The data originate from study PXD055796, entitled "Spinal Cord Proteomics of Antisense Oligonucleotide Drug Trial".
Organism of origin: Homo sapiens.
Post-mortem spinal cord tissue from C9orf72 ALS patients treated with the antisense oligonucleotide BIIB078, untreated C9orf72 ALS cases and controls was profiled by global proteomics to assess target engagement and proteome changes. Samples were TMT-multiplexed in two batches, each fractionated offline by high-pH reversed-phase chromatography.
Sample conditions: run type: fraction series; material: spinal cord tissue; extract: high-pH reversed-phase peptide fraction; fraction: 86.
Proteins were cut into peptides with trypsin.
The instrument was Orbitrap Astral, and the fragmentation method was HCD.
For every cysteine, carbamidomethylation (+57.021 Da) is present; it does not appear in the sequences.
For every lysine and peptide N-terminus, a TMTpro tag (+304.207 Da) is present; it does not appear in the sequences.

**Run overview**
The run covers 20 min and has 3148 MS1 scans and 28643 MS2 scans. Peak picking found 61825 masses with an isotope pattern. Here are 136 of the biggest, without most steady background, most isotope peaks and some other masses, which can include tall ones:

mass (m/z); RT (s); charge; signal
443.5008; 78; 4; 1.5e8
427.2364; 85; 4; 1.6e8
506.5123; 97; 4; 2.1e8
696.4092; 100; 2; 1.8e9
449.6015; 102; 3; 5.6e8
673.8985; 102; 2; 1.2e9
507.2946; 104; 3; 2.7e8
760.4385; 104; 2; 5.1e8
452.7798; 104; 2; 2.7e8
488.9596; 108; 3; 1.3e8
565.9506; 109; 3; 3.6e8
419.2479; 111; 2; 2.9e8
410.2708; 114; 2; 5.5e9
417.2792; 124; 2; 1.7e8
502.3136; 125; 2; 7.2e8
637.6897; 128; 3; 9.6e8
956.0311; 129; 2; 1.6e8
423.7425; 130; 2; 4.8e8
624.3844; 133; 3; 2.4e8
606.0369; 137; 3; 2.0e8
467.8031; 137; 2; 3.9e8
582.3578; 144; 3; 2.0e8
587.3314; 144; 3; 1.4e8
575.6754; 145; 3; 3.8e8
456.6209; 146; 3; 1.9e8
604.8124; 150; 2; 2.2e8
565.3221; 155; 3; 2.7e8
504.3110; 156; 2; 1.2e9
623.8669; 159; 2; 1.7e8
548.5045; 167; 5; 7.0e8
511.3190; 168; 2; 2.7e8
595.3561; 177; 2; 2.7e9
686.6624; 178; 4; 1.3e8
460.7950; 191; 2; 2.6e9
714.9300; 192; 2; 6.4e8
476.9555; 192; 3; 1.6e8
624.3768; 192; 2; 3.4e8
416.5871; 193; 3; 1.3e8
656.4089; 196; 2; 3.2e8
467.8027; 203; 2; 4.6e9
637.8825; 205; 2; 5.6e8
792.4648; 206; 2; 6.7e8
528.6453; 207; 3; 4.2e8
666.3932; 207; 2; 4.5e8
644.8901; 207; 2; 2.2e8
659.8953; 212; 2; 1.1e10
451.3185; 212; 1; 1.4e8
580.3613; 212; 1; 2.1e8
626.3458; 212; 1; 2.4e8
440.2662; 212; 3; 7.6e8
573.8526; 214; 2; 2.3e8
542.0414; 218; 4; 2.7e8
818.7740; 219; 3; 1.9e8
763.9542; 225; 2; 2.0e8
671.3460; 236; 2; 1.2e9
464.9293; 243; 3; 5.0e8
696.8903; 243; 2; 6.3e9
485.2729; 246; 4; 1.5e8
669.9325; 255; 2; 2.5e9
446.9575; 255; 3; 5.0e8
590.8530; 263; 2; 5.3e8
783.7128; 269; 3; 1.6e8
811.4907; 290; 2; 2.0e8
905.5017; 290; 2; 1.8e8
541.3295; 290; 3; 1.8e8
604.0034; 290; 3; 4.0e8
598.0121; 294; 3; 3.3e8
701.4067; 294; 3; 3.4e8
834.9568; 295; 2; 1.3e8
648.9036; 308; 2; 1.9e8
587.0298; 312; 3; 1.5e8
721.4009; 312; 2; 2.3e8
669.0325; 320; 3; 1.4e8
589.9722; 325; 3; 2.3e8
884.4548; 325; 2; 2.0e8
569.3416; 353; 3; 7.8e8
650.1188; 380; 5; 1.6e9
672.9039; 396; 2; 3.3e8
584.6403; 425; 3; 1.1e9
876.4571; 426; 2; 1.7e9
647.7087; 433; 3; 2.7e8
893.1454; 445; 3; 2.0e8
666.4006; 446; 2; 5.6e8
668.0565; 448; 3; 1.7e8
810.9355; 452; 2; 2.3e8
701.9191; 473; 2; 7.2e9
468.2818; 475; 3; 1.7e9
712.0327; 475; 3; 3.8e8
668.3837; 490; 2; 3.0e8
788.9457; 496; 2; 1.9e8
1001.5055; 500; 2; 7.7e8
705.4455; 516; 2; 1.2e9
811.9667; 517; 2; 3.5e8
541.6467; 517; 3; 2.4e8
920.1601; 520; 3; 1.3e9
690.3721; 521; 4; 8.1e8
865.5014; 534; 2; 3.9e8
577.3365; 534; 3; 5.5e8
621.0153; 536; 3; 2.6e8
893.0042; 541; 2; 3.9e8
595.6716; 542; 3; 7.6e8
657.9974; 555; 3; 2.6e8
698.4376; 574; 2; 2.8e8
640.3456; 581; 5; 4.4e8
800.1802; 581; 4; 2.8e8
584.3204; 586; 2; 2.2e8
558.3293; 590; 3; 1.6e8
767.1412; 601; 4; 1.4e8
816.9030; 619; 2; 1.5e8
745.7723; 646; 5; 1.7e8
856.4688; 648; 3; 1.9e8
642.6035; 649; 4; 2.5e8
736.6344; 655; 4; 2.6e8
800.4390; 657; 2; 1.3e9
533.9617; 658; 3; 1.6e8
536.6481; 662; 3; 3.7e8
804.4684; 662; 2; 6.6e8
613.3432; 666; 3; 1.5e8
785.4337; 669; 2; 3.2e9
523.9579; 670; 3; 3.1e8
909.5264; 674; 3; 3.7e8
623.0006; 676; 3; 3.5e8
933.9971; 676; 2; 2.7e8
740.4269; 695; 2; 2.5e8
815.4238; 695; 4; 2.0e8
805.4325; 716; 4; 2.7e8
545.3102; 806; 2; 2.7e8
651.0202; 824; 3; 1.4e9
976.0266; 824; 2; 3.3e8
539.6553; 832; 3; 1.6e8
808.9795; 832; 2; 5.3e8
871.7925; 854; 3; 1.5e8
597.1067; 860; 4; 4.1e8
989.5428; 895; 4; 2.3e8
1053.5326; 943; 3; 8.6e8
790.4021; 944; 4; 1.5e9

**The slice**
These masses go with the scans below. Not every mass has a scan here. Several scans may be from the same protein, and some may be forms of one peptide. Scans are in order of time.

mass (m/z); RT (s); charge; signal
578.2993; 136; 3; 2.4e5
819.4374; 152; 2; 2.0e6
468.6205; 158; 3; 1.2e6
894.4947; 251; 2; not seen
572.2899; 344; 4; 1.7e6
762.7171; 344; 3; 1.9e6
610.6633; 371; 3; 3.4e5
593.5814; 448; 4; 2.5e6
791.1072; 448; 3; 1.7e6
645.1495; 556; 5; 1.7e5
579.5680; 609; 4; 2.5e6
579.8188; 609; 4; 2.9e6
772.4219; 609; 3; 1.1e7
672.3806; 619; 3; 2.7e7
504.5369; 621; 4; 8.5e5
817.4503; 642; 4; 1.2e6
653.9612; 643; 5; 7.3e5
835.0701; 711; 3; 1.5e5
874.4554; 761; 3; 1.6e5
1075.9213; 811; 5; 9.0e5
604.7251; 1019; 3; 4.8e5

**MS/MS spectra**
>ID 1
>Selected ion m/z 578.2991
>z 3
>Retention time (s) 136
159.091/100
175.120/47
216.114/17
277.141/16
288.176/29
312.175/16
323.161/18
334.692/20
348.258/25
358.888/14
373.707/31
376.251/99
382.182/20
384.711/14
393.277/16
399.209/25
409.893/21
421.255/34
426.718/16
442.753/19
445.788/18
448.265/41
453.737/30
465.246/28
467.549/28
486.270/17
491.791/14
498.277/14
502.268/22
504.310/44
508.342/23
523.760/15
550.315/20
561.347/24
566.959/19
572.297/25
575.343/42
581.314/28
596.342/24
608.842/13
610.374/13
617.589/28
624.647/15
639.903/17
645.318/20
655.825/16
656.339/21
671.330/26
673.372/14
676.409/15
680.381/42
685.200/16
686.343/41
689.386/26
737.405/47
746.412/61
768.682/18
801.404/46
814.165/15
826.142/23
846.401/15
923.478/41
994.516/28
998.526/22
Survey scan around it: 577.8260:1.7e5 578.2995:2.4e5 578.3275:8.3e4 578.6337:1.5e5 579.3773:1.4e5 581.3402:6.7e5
Sequence: AQANGWGVM(+15.99)VSHR, confident, 99%
Ion assignments:
imm. W: 159.091
y1+: 175.120
y2+: 312.175
y5++: 323.161
a1+: 348.258
b1+: 376.251
y3-NH3+: 382.182
y3+: 399.209
y4+: 498.277
b2+: 504.310
parent-H2O+++: 572.297
b3+: 575.343
y5-CH4SO+: 581.314
y5+: 645.318
y6-CH4SO+: 680.381
b4+: 689.386
y7-CH4SO+: 737.405
b5+: 746.412
y7+: 801.404

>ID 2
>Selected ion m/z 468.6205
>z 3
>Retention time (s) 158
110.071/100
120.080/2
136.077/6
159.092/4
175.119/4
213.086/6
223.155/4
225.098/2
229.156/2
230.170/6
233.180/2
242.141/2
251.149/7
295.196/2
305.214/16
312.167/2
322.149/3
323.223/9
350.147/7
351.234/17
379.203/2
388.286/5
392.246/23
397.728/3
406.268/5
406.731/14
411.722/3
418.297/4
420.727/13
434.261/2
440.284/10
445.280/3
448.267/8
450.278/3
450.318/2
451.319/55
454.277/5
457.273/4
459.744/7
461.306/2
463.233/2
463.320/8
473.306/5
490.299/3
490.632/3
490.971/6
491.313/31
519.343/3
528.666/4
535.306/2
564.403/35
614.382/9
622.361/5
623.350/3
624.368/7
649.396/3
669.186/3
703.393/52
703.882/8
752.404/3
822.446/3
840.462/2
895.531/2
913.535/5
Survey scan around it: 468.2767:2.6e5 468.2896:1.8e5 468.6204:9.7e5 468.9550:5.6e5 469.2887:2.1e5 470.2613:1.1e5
Sequence: SVPDHLK, probable, 95%
Ion assignments:
imm. H: 110.071
int. PD: 213.086
int. HL-CO: 223.155
int. HL: 251.149
whole tag: 305.214
int. PDH: 350.147
y3++: 351.234
b1+: 392.246
b5-H2O++: 411.722
b5++: 420.727
y5-H2O++: 448.267
y1+: 451.319
y5++: 457.273
a2+: 463.320
b2-H2O+: 473.306
b2+: 491.313
y2+: 564.403
b4+: 703.393
b5-H2O+: 822.446
b5+: 840.462
y5-H2O+: 895.531
y5+: 913.535

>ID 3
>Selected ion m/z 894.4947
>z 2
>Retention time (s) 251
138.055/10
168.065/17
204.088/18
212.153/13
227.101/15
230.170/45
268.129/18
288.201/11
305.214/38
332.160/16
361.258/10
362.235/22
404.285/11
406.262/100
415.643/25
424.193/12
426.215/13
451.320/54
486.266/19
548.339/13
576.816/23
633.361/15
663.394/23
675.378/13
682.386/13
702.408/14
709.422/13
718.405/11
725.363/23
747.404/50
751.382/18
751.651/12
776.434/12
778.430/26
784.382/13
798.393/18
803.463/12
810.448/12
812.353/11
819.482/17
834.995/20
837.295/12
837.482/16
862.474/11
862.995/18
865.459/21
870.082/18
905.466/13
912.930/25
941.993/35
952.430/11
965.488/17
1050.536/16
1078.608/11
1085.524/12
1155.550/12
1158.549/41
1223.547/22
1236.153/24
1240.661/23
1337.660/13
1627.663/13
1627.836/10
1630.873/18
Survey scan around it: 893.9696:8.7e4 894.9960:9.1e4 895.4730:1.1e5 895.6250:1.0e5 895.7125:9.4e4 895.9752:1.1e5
Sequence: GSVTESLQACK, likely, 70%; GSVTESIQACK, unlikely, 30%
Ion assignments, taking the likeliest candidate:
whole tag: 305.214
b1+: 362.235
y1+: 451.320
b3+: 548.339
y3+: 682.386
b5+: 778.430
y4+: 810.448
b6+: 865.459
y8+: 1240.661
b10+: 1337.660

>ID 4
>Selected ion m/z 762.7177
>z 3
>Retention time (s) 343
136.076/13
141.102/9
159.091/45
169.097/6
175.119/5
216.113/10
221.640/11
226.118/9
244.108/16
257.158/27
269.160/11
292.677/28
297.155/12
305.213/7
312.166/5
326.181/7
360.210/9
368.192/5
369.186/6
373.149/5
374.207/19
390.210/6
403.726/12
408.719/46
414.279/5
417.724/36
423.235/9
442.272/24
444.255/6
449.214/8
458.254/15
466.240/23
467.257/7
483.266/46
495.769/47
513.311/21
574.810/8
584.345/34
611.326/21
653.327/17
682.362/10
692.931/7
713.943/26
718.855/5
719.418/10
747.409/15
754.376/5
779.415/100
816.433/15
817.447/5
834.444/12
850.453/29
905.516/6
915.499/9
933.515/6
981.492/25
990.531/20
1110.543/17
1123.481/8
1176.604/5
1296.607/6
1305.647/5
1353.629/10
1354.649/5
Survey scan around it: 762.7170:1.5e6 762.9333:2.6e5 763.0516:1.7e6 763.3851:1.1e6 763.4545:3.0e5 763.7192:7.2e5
Sequence: HAAYSVGWEMAPAGAPGPGR, confident, 99%
Ion assignments:
imm. Y: 136.076
int. AP-CO: 141.102
imm. W: 159.091
int. AP: 169.097
y1+: 175.119
int. GW-CO: 216.113
b1++: 221.640
int. PAG: 226.118
int. GW: 244.108
b2++: 257.158
b3++: 292.677
int. APAG: 297.155
whole tag: 305.213
y3-NH3+: 312.166
y4-NH3+: 369.186
int. GWE: 373.149
b4++: 374.207
y9++: 390.210
b5-H2O++: 408.719
a1+: 414.279
b5++: 417.724
b1+: 442.272
b6-H2O++: 458.254
y5-NH3+: 466.240
b6++: 467.257
y5+: 483.266
b7++: 495.769
b2+: 513.311
b3+: 584.345
y7+: 611.326
b9++: 653.327
y8+: 682.362
b10++: 718.855
a4+: 719.418
b4+: 747.409
b11++: 754.376
y9+: 779.415
b5-H2O+: 816.433
b5+: 834.444
y10+: 850.453
a6+: 905.516
b6-H2O+: 915.499
b6+: 933.515
y11+: 981.492
b7+: 990.531
y12+: 1110.543
b8+: 1176.604
y13+: 1296.607
b9+: 1305.647
y14+: 1353.629

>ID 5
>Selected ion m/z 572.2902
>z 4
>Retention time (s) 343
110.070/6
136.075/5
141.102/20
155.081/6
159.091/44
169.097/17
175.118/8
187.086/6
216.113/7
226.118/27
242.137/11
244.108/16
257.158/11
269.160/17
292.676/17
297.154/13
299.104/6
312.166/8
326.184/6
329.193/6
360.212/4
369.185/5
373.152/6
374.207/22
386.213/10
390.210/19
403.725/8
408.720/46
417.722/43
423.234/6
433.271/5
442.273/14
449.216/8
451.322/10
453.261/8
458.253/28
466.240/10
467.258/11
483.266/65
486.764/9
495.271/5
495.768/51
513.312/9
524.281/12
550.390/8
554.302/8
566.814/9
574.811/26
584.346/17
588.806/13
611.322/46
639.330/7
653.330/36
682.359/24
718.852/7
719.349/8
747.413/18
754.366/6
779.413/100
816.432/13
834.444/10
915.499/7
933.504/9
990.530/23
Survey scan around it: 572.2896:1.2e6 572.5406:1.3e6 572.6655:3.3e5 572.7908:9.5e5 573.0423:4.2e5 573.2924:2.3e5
The same neutral mass as scan 4, in a different charge state and at about the same time. The peaks in common include that scan's b10++, b11++, y1+, y5+, y7+, y8+, y9+ and y9++.
Sequence: HAAYSVGWEMAPAGAPGPGR, confident, 99%
Ion assignments:
imm. H: 110.070
imm. Y: 136.075
int. AP-CO: 141.102
int. PG: 155.081
imm. W: 159.091
int. AP: 169.097
y1+: 175.118
int. GW-CO: 216.113
int. PAG: 226.118
y5++: 242.137
int. GW: 244.108
b2++: 257.158
b3++: 292.676
int. APAG: 297.154
y3-NH3+: 312.166
y3+: 329.193
y4-NH3+: 369.185
int. GWE: 373.152
b4++: 374.207
y4+: 386.213
y9++: 390.210
b5-H2O++: 408.720
b5++: 417.722
b1+: 442.273
b6-H2O++: 458.253
y5-NH3+: 466.240
b6++: 467.258
y5+: 483.266
b7-H2O++: 486.764
b7++: 495.768
b2+: 513.312
y6+: 554.302
b3+: 584.346
b8++: 588.806
y7+: 611.322
b9++: 653.330
y8+: 682.359
b10++: 718.852
b10++ isotope: 719.349
b4+: 747.413
b11++: 754.366
y9+: 779.413
b5-H2O+: 816.432
b5+: 834.444
b6-H2O+: 915.499
b6+: 933.504
b7+: 990.530

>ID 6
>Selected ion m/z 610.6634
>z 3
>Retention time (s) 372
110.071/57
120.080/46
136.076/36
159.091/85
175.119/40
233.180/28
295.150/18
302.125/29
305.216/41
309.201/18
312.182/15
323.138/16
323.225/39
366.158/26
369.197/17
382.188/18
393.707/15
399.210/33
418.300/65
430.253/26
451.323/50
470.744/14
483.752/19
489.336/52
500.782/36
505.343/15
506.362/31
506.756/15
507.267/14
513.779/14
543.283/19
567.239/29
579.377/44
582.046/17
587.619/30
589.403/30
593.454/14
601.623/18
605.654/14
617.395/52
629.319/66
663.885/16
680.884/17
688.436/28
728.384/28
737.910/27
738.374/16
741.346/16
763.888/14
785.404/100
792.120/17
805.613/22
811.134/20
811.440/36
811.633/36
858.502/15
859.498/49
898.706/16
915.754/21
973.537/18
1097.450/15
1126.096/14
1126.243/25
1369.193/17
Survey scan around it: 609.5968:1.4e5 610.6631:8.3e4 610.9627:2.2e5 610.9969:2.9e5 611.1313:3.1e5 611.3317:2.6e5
Relative to scan 1, the neutral mass is about 97.09 Da heavier. The peaks in common include scan 1's y1+, y2+ and y3+.
Sequence: LAQANGWGVMVSHR, confident, 99%
Ion assignments:
imm. H: 110.071
imm. W: 159.091
y1+: 175.119
y2-NH3+: 295.150
whole tag: 305.216
y2+: 312.182
y3-NH3+: 382.188
y3+: 399.210
b1+: 418.300
b2+: 489.336
a3+: 589.403
b3+: 617.395
y5+: 629.319
b4+: 688.436
y6+: 728.384
y7+: 785.404
b6+: 859.498

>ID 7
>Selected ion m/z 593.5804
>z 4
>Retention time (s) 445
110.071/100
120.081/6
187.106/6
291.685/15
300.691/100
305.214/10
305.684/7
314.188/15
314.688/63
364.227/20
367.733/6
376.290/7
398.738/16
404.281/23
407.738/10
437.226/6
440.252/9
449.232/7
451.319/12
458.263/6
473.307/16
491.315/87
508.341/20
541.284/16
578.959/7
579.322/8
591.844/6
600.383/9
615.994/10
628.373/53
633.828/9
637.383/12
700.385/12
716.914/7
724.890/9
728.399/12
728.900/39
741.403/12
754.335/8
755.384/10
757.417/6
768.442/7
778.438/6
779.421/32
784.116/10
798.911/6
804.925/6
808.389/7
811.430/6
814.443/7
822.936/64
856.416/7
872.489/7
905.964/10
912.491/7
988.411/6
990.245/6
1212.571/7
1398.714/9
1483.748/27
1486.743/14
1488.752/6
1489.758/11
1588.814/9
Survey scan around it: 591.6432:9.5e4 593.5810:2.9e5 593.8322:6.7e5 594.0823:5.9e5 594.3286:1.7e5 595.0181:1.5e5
Sequence: VSHVSTGGGASLELLEGK, carrying a sodium ion in place of a proton (+21.982 Da) at an undetermined site, probable, 90%
Ion assignments:
imm. H: 110.071
int. VS: 187.106
whole tag: 305.214
b3-H2O++: 305.684
b3++: 314.688
b4++: 364.227
a1+: 376.290
b5-H2O++: 398.738
b1+: 404.281
b5++: 407.738
y1+: 451.319
b6++: 458.263
b2-H2O+: 473.307
b2+: 491.315
y2+: 508.341
b10++: 579.322
a3+: 600.383
b3+: 628.373
y3+: 637.383
y11++: 700.385
y12++: 728.900
y13++: 779.421
b14++: 811.430
y14-NH3++: 814.443
y14++: 822.936
y15++: 872.489

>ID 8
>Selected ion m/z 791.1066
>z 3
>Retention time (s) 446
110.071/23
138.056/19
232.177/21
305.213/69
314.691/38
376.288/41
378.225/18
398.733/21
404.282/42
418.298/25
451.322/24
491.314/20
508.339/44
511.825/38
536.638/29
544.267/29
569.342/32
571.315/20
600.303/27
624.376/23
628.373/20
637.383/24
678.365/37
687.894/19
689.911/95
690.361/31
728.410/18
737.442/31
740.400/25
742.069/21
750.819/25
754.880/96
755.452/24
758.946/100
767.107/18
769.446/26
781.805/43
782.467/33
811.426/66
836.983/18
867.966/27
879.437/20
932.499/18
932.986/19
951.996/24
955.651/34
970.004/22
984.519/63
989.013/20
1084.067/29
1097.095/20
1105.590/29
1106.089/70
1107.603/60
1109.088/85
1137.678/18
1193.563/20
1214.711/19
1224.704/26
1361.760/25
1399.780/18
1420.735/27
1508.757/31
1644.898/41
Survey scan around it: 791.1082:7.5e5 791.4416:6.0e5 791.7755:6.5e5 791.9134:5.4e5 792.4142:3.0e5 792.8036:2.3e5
The same neutral mass as scan 7, at another charge and at about the same time. The peaks in common include scan 7's b1+, b2+, b3+, b3++, b14++, y1+, y2+ and y3+.
Sequence: VSHVSTGGGASLELLEGK + a sodium ion in place of a proton (+21.982 Da) (site open), probable, 90%
Ion assignments:
imm. H: 110.071
whole tag: 305.213
b3++: 314.691
a1+: 376.288
b5-H2O++: 398.733
b1+: 404.282
y1+: 451.322
b2+: 491.314
y2+: 508.339
b3+: 628.373
y3+: 637.383
b13++: 754.880
b14++: 811.426
b15++: 867.966
b16++: 932.499
b17-H2O++: 951.996
y17++: 984.519
y8+: 1214.711
y11+: 1399.780
b13+: 1508.757
y14+: 1644.898

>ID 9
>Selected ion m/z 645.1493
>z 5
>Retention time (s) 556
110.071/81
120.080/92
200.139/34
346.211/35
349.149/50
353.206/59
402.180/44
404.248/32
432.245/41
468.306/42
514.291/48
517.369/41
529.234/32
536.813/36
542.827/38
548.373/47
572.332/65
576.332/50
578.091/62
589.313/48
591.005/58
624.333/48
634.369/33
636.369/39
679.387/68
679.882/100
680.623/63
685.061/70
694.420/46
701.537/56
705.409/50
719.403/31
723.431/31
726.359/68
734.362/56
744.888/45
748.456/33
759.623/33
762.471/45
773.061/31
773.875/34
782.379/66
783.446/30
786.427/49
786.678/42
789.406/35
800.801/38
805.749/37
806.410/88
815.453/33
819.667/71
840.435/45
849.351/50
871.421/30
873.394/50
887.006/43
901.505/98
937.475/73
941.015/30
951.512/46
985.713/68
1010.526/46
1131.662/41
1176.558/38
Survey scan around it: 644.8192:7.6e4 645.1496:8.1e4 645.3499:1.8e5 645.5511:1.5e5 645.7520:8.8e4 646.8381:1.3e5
Sequence: YGKDATNVGDEGGFAPNILENK, probable, 90%
Ion assignments:
imm. F: 120.080
y4++: 404.248
b4++: 536.813
b5++: 572.332
b7++: 679.882
b10++: 815.453
b14++: 1010.526
y7+: 1131.662

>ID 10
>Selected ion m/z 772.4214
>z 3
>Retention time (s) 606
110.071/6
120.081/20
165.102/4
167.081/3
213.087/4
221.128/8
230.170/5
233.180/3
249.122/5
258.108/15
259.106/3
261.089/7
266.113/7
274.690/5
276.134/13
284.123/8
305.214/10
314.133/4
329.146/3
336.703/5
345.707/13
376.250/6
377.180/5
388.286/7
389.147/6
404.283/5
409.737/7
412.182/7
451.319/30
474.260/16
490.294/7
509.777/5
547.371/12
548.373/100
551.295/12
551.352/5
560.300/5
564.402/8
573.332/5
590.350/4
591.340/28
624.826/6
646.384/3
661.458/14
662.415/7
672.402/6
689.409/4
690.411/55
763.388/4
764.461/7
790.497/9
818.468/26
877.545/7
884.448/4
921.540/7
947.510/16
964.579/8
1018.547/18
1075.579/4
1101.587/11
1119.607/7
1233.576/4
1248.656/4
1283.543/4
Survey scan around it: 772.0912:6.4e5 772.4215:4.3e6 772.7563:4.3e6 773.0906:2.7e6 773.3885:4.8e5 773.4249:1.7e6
Sequence: ANTVQEATFQMELPK, confident, 99%
Ion assignments:
imm. F: 120.081
int. TF-CO: 221.128
int. TF: 249.122
int. QE: 258.108
int. ME: 261.089
y2++: 274.690
int. FQ: 276.134
whole tag: 305.214
int. QEA: 329.146
b1+: 376.250
int. TFQ: 377.180
int. QME: 389.147
y1+: 451.319
b2+: 490.294
y2+: 548.373
b3-H2O+: 573.332
b3+: 591.340
y3+: 661.458
a4+: 662.415
b4-H2O+: 672.402
b4+: 690.411
y4+: 790.497
b5+: 818.468
y5+: 921.540
b6+: 947.510
b7+: 1018.547
b8-H2O+: 1101.587
b9-H2O+: 1248.656

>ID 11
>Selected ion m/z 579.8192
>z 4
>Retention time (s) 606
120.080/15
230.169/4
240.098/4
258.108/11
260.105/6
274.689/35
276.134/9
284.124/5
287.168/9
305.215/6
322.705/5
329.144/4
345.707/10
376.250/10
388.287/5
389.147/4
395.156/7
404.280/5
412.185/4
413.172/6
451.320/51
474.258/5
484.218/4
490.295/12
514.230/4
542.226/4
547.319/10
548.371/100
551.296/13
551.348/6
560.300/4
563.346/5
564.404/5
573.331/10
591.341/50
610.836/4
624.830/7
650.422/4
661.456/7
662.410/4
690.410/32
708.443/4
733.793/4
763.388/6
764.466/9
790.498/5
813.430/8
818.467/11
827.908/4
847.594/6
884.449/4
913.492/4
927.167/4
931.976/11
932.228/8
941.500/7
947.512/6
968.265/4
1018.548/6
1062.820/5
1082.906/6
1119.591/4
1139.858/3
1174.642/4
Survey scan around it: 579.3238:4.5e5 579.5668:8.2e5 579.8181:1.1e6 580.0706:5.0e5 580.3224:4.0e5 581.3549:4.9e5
Sequence: ANTVQEATFQMELPK at M+1, confident, 99%
Ion assignments:
imm. F: 120.080
int. QE-H2O: 240.098
int. QE: 258.108
int. QM: 260.105
y2++: 274.689
int. FQ: 276.134
whole tag: 305.215
int. QEA: 329.144
b1+: 376.250
int. QME: 389.147
y1+: 451.320
b2+: 490.295
y2+: 548.371
a3+: 563.346
b3-H2O+: 573.331
b3+: 591.341
y3+: 661.456
a4+: 662.410
b4+: 690.410
y4+: 790.498
y11++: 813.430
b5+: 818.467
y13++: 913.492
b6+: 947.512
b7+: 1018.548
b8+: 1119.591

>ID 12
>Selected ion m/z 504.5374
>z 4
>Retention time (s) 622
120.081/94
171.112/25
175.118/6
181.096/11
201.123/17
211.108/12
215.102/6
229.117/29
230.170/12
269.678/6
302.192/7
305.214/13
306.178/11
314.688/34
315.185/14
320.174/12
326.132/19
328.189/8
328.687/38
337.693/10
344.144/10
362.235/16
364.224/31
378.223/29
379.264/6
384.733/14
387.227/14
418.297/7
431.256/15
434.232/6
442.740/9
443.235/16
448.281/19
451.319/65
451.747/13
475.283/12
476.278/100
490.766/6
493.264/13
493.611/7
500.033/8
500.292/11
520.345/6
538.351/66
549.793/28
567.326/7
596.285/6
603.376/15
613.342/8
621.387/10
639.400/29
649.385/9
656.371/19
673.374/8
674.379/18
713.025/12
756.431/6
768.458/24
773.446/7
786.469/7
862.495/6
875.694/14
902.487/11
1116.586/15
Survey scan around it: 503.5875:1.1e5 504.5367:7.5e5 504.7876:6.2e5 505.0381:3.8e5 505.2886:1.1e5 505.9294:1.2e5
Sequence: GNPTVEVDLFTSK, confident, 99%
Ion assignments:
imm. F: 120.081
int. TV: 201.123
int. VE-H2O: 211.108
int. VD: 215.102
int. VE: 229.117
y2++: 269.678
whole tag: 305.214
int. EVD-H2O: 326.132
int. VEV: 328.189
int. EVD: 344.144
b1+: 362.235
y4-H2O++: 384.733
a2+: 448.281
y1+: 451.319
b2+: 476.278
parent-H2O++++: 500.033
y2-H2O+: 520.345
y2+: 538.351
y8-NH3++: 613.342
y3-H2O+: 621.387
y3+: 639.400
b4-H2O+: 656.371
b4+: 674.379
y4-H2O+: 768.458
b5+: 773.446
y4+: 786.469
b6+: 902.487
b8+: 1116.586

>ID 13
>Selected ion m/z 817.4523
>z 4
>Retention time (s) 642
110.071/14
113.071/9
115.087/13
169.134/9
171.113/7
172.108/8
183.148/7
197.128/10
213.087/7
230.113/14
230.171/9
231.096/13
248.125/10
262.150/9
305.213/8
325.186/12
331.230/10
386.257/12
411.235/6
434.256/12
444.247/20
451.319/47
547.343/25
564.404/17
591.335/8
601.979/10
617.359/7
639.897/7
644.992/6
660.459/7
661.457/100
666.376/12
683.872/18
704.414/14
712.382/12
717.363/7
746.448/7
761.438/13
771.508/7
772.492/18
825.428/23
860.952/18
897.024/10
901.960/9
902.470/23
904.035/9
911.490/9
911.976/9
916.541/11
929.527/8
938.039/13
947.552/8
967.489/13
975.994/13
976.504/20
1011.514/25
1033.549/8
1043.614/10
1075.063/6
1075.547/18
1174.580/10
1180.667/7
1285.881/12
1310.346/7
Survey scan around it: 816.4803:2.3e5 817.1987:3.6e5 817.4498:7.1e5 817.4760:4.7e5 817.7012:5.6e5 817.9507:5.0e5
Sequence: ELPGQTLHWGPEATEAAGRGLQPLK at M+2, probable, 95%; ELPGQTLHWGPEATEAAGRGLQ(+0.98)PLK at M+1, unlikely, 5%
Ion assignments, taking the likeliest candidate:
imm. H: 110.071
int. GL: 171.113
int. TE-H2O: 213.087
int. QT: 230.113
int. TE: 231.096
whole tag: 305.213
y3++: 331.230
b1+: 434.256
y1+: 451.319
b2+: 547.343
y2+: 564.404
y3+: 661.457
b9++: 683.872
b10++: 712.382
y4-H2O+: 771.508
y4-NH3+: 772.492
b12++: 825.428
b13++: 860.952
b14-H2O++: 902.470
b14++: 911.490
b15-NH3++: 967.489
b15++: 975.994
b15++ isotope: 976.504
b16++: 1011.514
b7+: 1043.614
b18++: 1075.547
b8+: 1180.667

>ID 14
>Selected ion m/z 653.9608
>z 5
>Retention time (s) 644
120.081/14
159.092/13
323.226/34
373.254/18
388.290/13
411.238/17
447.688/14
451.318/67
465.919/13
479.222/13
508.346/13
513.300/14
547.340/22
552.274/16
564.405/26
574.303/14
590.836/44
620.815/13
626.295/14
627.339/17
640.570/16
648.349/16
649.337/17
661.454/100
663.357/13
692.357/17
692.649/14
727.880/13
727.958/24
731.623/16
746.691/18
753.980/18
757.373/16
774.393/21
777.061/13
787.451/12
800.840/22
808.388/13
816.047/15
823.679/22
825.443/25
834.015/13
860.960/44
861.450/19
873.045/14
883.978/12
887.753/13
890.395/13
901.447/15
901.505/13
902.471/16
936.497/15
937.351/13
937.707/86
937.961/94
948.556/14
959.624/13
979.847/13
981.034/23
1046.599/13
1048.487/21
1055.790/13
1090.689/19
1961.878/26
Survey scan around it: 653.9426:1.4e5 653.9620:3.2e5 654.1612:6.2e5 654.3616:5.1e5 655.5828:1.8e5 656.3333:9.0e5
Sequence: ELPGQTLHWGPEATEAAGRGLQ(+0.98)PLK, possible, 45%; ELPGQTLHWGPEATEAAGRGLQPLK at M+1, unlikely, 25%; ELPGQ(+0.98)TLHWGPEATEAAGRGLQPLK, unlikely, 15%
Ion assignments, taking the likeliest candidate:
imm. W: 159.092
y1+: 451.318
b2+: 547.340
y2+: 564.405
b8++: 590.836
y3+: 661.454
b12++: 825.443
b13++: 860.960
b14-H2O++: 902.471

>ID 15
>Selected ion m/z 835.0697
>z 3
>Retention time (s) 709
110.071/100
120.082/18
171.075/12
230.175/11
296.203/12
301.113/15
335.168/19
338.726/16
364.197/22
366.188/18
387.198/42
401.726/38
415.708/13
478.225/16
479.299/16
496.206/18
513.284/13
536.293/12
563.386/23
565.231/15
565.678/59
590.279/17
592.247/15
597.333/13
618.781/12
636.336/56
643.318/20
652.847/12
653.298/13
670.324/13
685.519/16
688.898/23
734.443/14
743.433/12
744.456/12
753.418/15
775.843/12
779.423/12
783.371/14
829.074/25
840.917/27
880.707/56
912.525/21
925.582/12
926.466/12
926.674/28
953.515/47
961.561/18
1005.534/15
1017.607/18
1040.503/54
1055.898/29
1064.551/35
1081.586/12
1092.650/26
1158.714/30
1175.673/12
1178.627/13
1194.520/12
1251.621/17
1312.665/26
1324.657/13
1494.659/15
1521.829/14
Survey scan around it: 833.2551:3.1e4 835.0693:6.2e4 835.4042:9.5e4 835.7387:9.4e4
Sequence: AMEHGSFDGADQGLLNSFFR, probable, 90%
Ion assignments:
imm. H: 110.071
imm. F: 120.082
int. DQG: 301.113
b4++: 387.198
b5++: 415.708
a2+: 479.299
b8++: 590.279
b9++: 618.781
b3+: 636.336
y5-NH3+: 653.298
y5+: 670.324
b12++: 775.843
parent-H2O+++: 829.074
y8+: 953.515
y9-NH3+: 1064.551
y9+: 1081.586
y12+: 1324.657

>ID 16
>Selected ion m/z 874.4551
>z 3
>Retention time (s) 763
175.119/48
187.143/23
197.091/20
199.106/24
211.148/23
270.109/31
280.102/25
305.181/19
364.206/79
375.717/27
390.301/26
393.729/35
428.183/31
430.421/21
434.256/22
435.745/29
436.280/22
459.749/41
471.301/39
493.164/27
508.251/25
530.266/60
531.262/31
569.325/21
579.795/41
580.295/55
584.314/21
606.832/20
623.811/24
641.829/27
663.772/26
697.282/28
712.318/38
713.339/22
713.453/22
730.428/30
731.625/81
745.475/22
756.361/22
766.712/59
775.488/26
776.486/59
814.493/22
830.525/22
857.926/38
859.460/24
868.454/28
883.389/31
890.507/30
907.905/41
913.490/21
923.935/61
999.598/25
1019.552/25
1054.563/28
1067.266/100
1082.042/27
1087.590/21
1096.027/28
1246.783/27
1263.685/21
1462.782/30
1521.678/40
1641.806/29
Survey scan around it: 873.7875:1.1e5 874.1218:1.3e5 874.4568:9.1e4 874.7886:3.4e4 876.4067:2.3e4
Sequence: GHLDSMNVSLNQEDLNLLFR at M+2, probable, 85%
Ion assignments:
y1+: 175.119
b4++: 364.206
a2+: 471.301
b7++: 530.266
b8++: 579.795
b8++ isotope: 580.295
y6+: 775.488
y6+ isotope: 776.486
y7+: 890.507
y8+: 1019.552

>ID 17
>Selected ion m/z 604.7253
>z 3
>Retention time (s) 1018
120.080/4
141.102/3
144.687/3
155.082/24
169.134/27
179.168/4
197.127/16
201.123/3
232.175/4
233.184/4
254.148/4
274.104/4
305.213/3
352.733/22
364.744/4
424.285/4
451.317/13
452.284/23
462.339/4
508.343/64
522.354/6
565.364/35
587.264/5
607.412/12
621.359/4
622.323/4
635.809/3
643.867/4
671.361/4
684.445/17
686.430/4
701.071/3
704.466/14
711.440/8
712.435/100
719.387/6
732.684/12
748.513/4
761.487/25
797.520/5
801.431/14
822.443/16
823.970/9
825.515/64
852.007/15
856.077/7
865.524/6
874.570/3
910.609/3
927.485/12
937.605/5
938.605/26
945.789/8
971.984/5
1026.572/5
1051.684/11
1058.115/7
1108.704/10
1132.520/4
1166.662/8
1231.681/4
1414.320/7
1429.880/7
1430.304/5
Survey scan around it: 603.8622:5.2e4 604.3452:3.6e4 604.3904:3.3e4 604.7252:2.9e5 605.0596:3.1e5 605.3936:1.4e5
Sequence: FLFILLGPVGK, confident, 99%
Ion assignments:
imm. F: 120.080
int. GP: 155.082
int. PV-CO: 169.134
int. PV: 197.127
int. GPV: 254.148
whole tag: 305.213
y4++: 352.733
a1+: 424.285
y1+: 451.317
b1+: 452.284
y2+: 508.343
b2+: 565.364
y3+: 607.412
a3+: 684.445
y4+: 704.466
b3+: 712.435
y5+: 761.487
a4+: 797.520
b4+: 825.515
y6+: 874.570
a5+: 910.609
b5+: 938.605
b6+: 1051.684
b7+: 1108.704

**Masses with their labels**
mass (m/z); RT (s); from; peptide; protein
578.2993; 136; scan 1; AQANGWGVM(+15.99)VSHR; ENO1
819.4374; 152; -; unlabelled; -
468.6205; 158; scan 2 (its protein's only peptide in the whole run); SVPDHLK; VPS13C (rests on one peptide)
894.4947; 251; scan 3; GSVTESLQACK (I or L uncertain); ENO1 (or a close relative)
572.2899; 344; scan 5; HAAYSVGWEMAPAGAPGPGR; IGSF8
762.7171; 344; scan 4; HAAYSVGWEMAPAGAPGPGR; IGSF8
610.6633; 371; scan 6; LAQANGWGVMVSHR; ENO1
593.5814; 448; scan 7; VSHVSTGGGASLELLEGK plus a sodium ion in place of a proton (+21.982 Da), site not determined; PGK1 (or a close relative)
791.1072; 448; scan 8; VSHVSTGGGASLELLEGK with a sodium ion in place of a proton (+21.982 Da); the site is not settled; PGK1 (or a close relative)
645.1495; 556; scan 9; YGKDATNVGDEGGFAPNILENK; ENO1
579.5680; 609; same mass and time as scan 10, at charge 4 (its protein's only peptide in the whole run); ANTVQEATFQMELPK; ITIH4 (rests on one peptide)
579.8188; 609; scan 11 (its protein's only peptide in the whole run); ANTVQEATFQMELPK at M+1; ITIH4 (rests on one peptide)
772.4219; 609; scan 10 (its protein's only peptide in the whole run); ANTVQEATFQMELPK; ITIH4 (rests on one peptide)
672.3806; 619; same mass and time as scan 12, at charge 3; GNPTVEVDLFTSK; ENO1
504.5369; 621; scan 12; GNPTVEVDLFTSK; ENO1
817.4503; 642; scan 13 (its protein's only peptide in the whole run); ELPGQTLHWGPEATEAAGRGLQPLK at M+2; SCRIB (rests on one peptide)
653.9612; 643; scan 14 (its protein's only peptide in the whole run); ELPGQTLHWGPEATEAAGRGLQ(+0.98)PLK (only a guess); SCRIB, if the peptide is right (rests on one peptide)
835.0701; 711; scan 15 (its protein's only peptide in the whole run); AMEHGSFDGADQGLLNSFFR; GYG2 (rests on one peptide)
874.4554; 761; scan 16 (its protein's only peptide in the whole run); GHLDSMNVSLNQEDLNLLFR at M+2; VPS13C (rests on one peptide)
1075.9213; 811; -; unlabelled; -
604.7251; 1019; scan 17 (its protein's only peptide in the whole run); FLFILLGPVGK; SLC4A8 (rests on one peptide)

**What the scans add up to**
- Scans 1, 3, 6, 9 and 12: 5 peptides of Alpha-enolase (ENO1, P06733). These scans cover residues 16-28, 200-221 and 348-372 of its 434 residues. 1 of the peptides could also come from a close relative.
- Scans 2 and 16: 2 peptides of Intermembrane lipid transfer protein VPS13C (VPS13C, Q709C8). These scans cover residues 1346-1365 and 1912-1918 of its 3753 residues.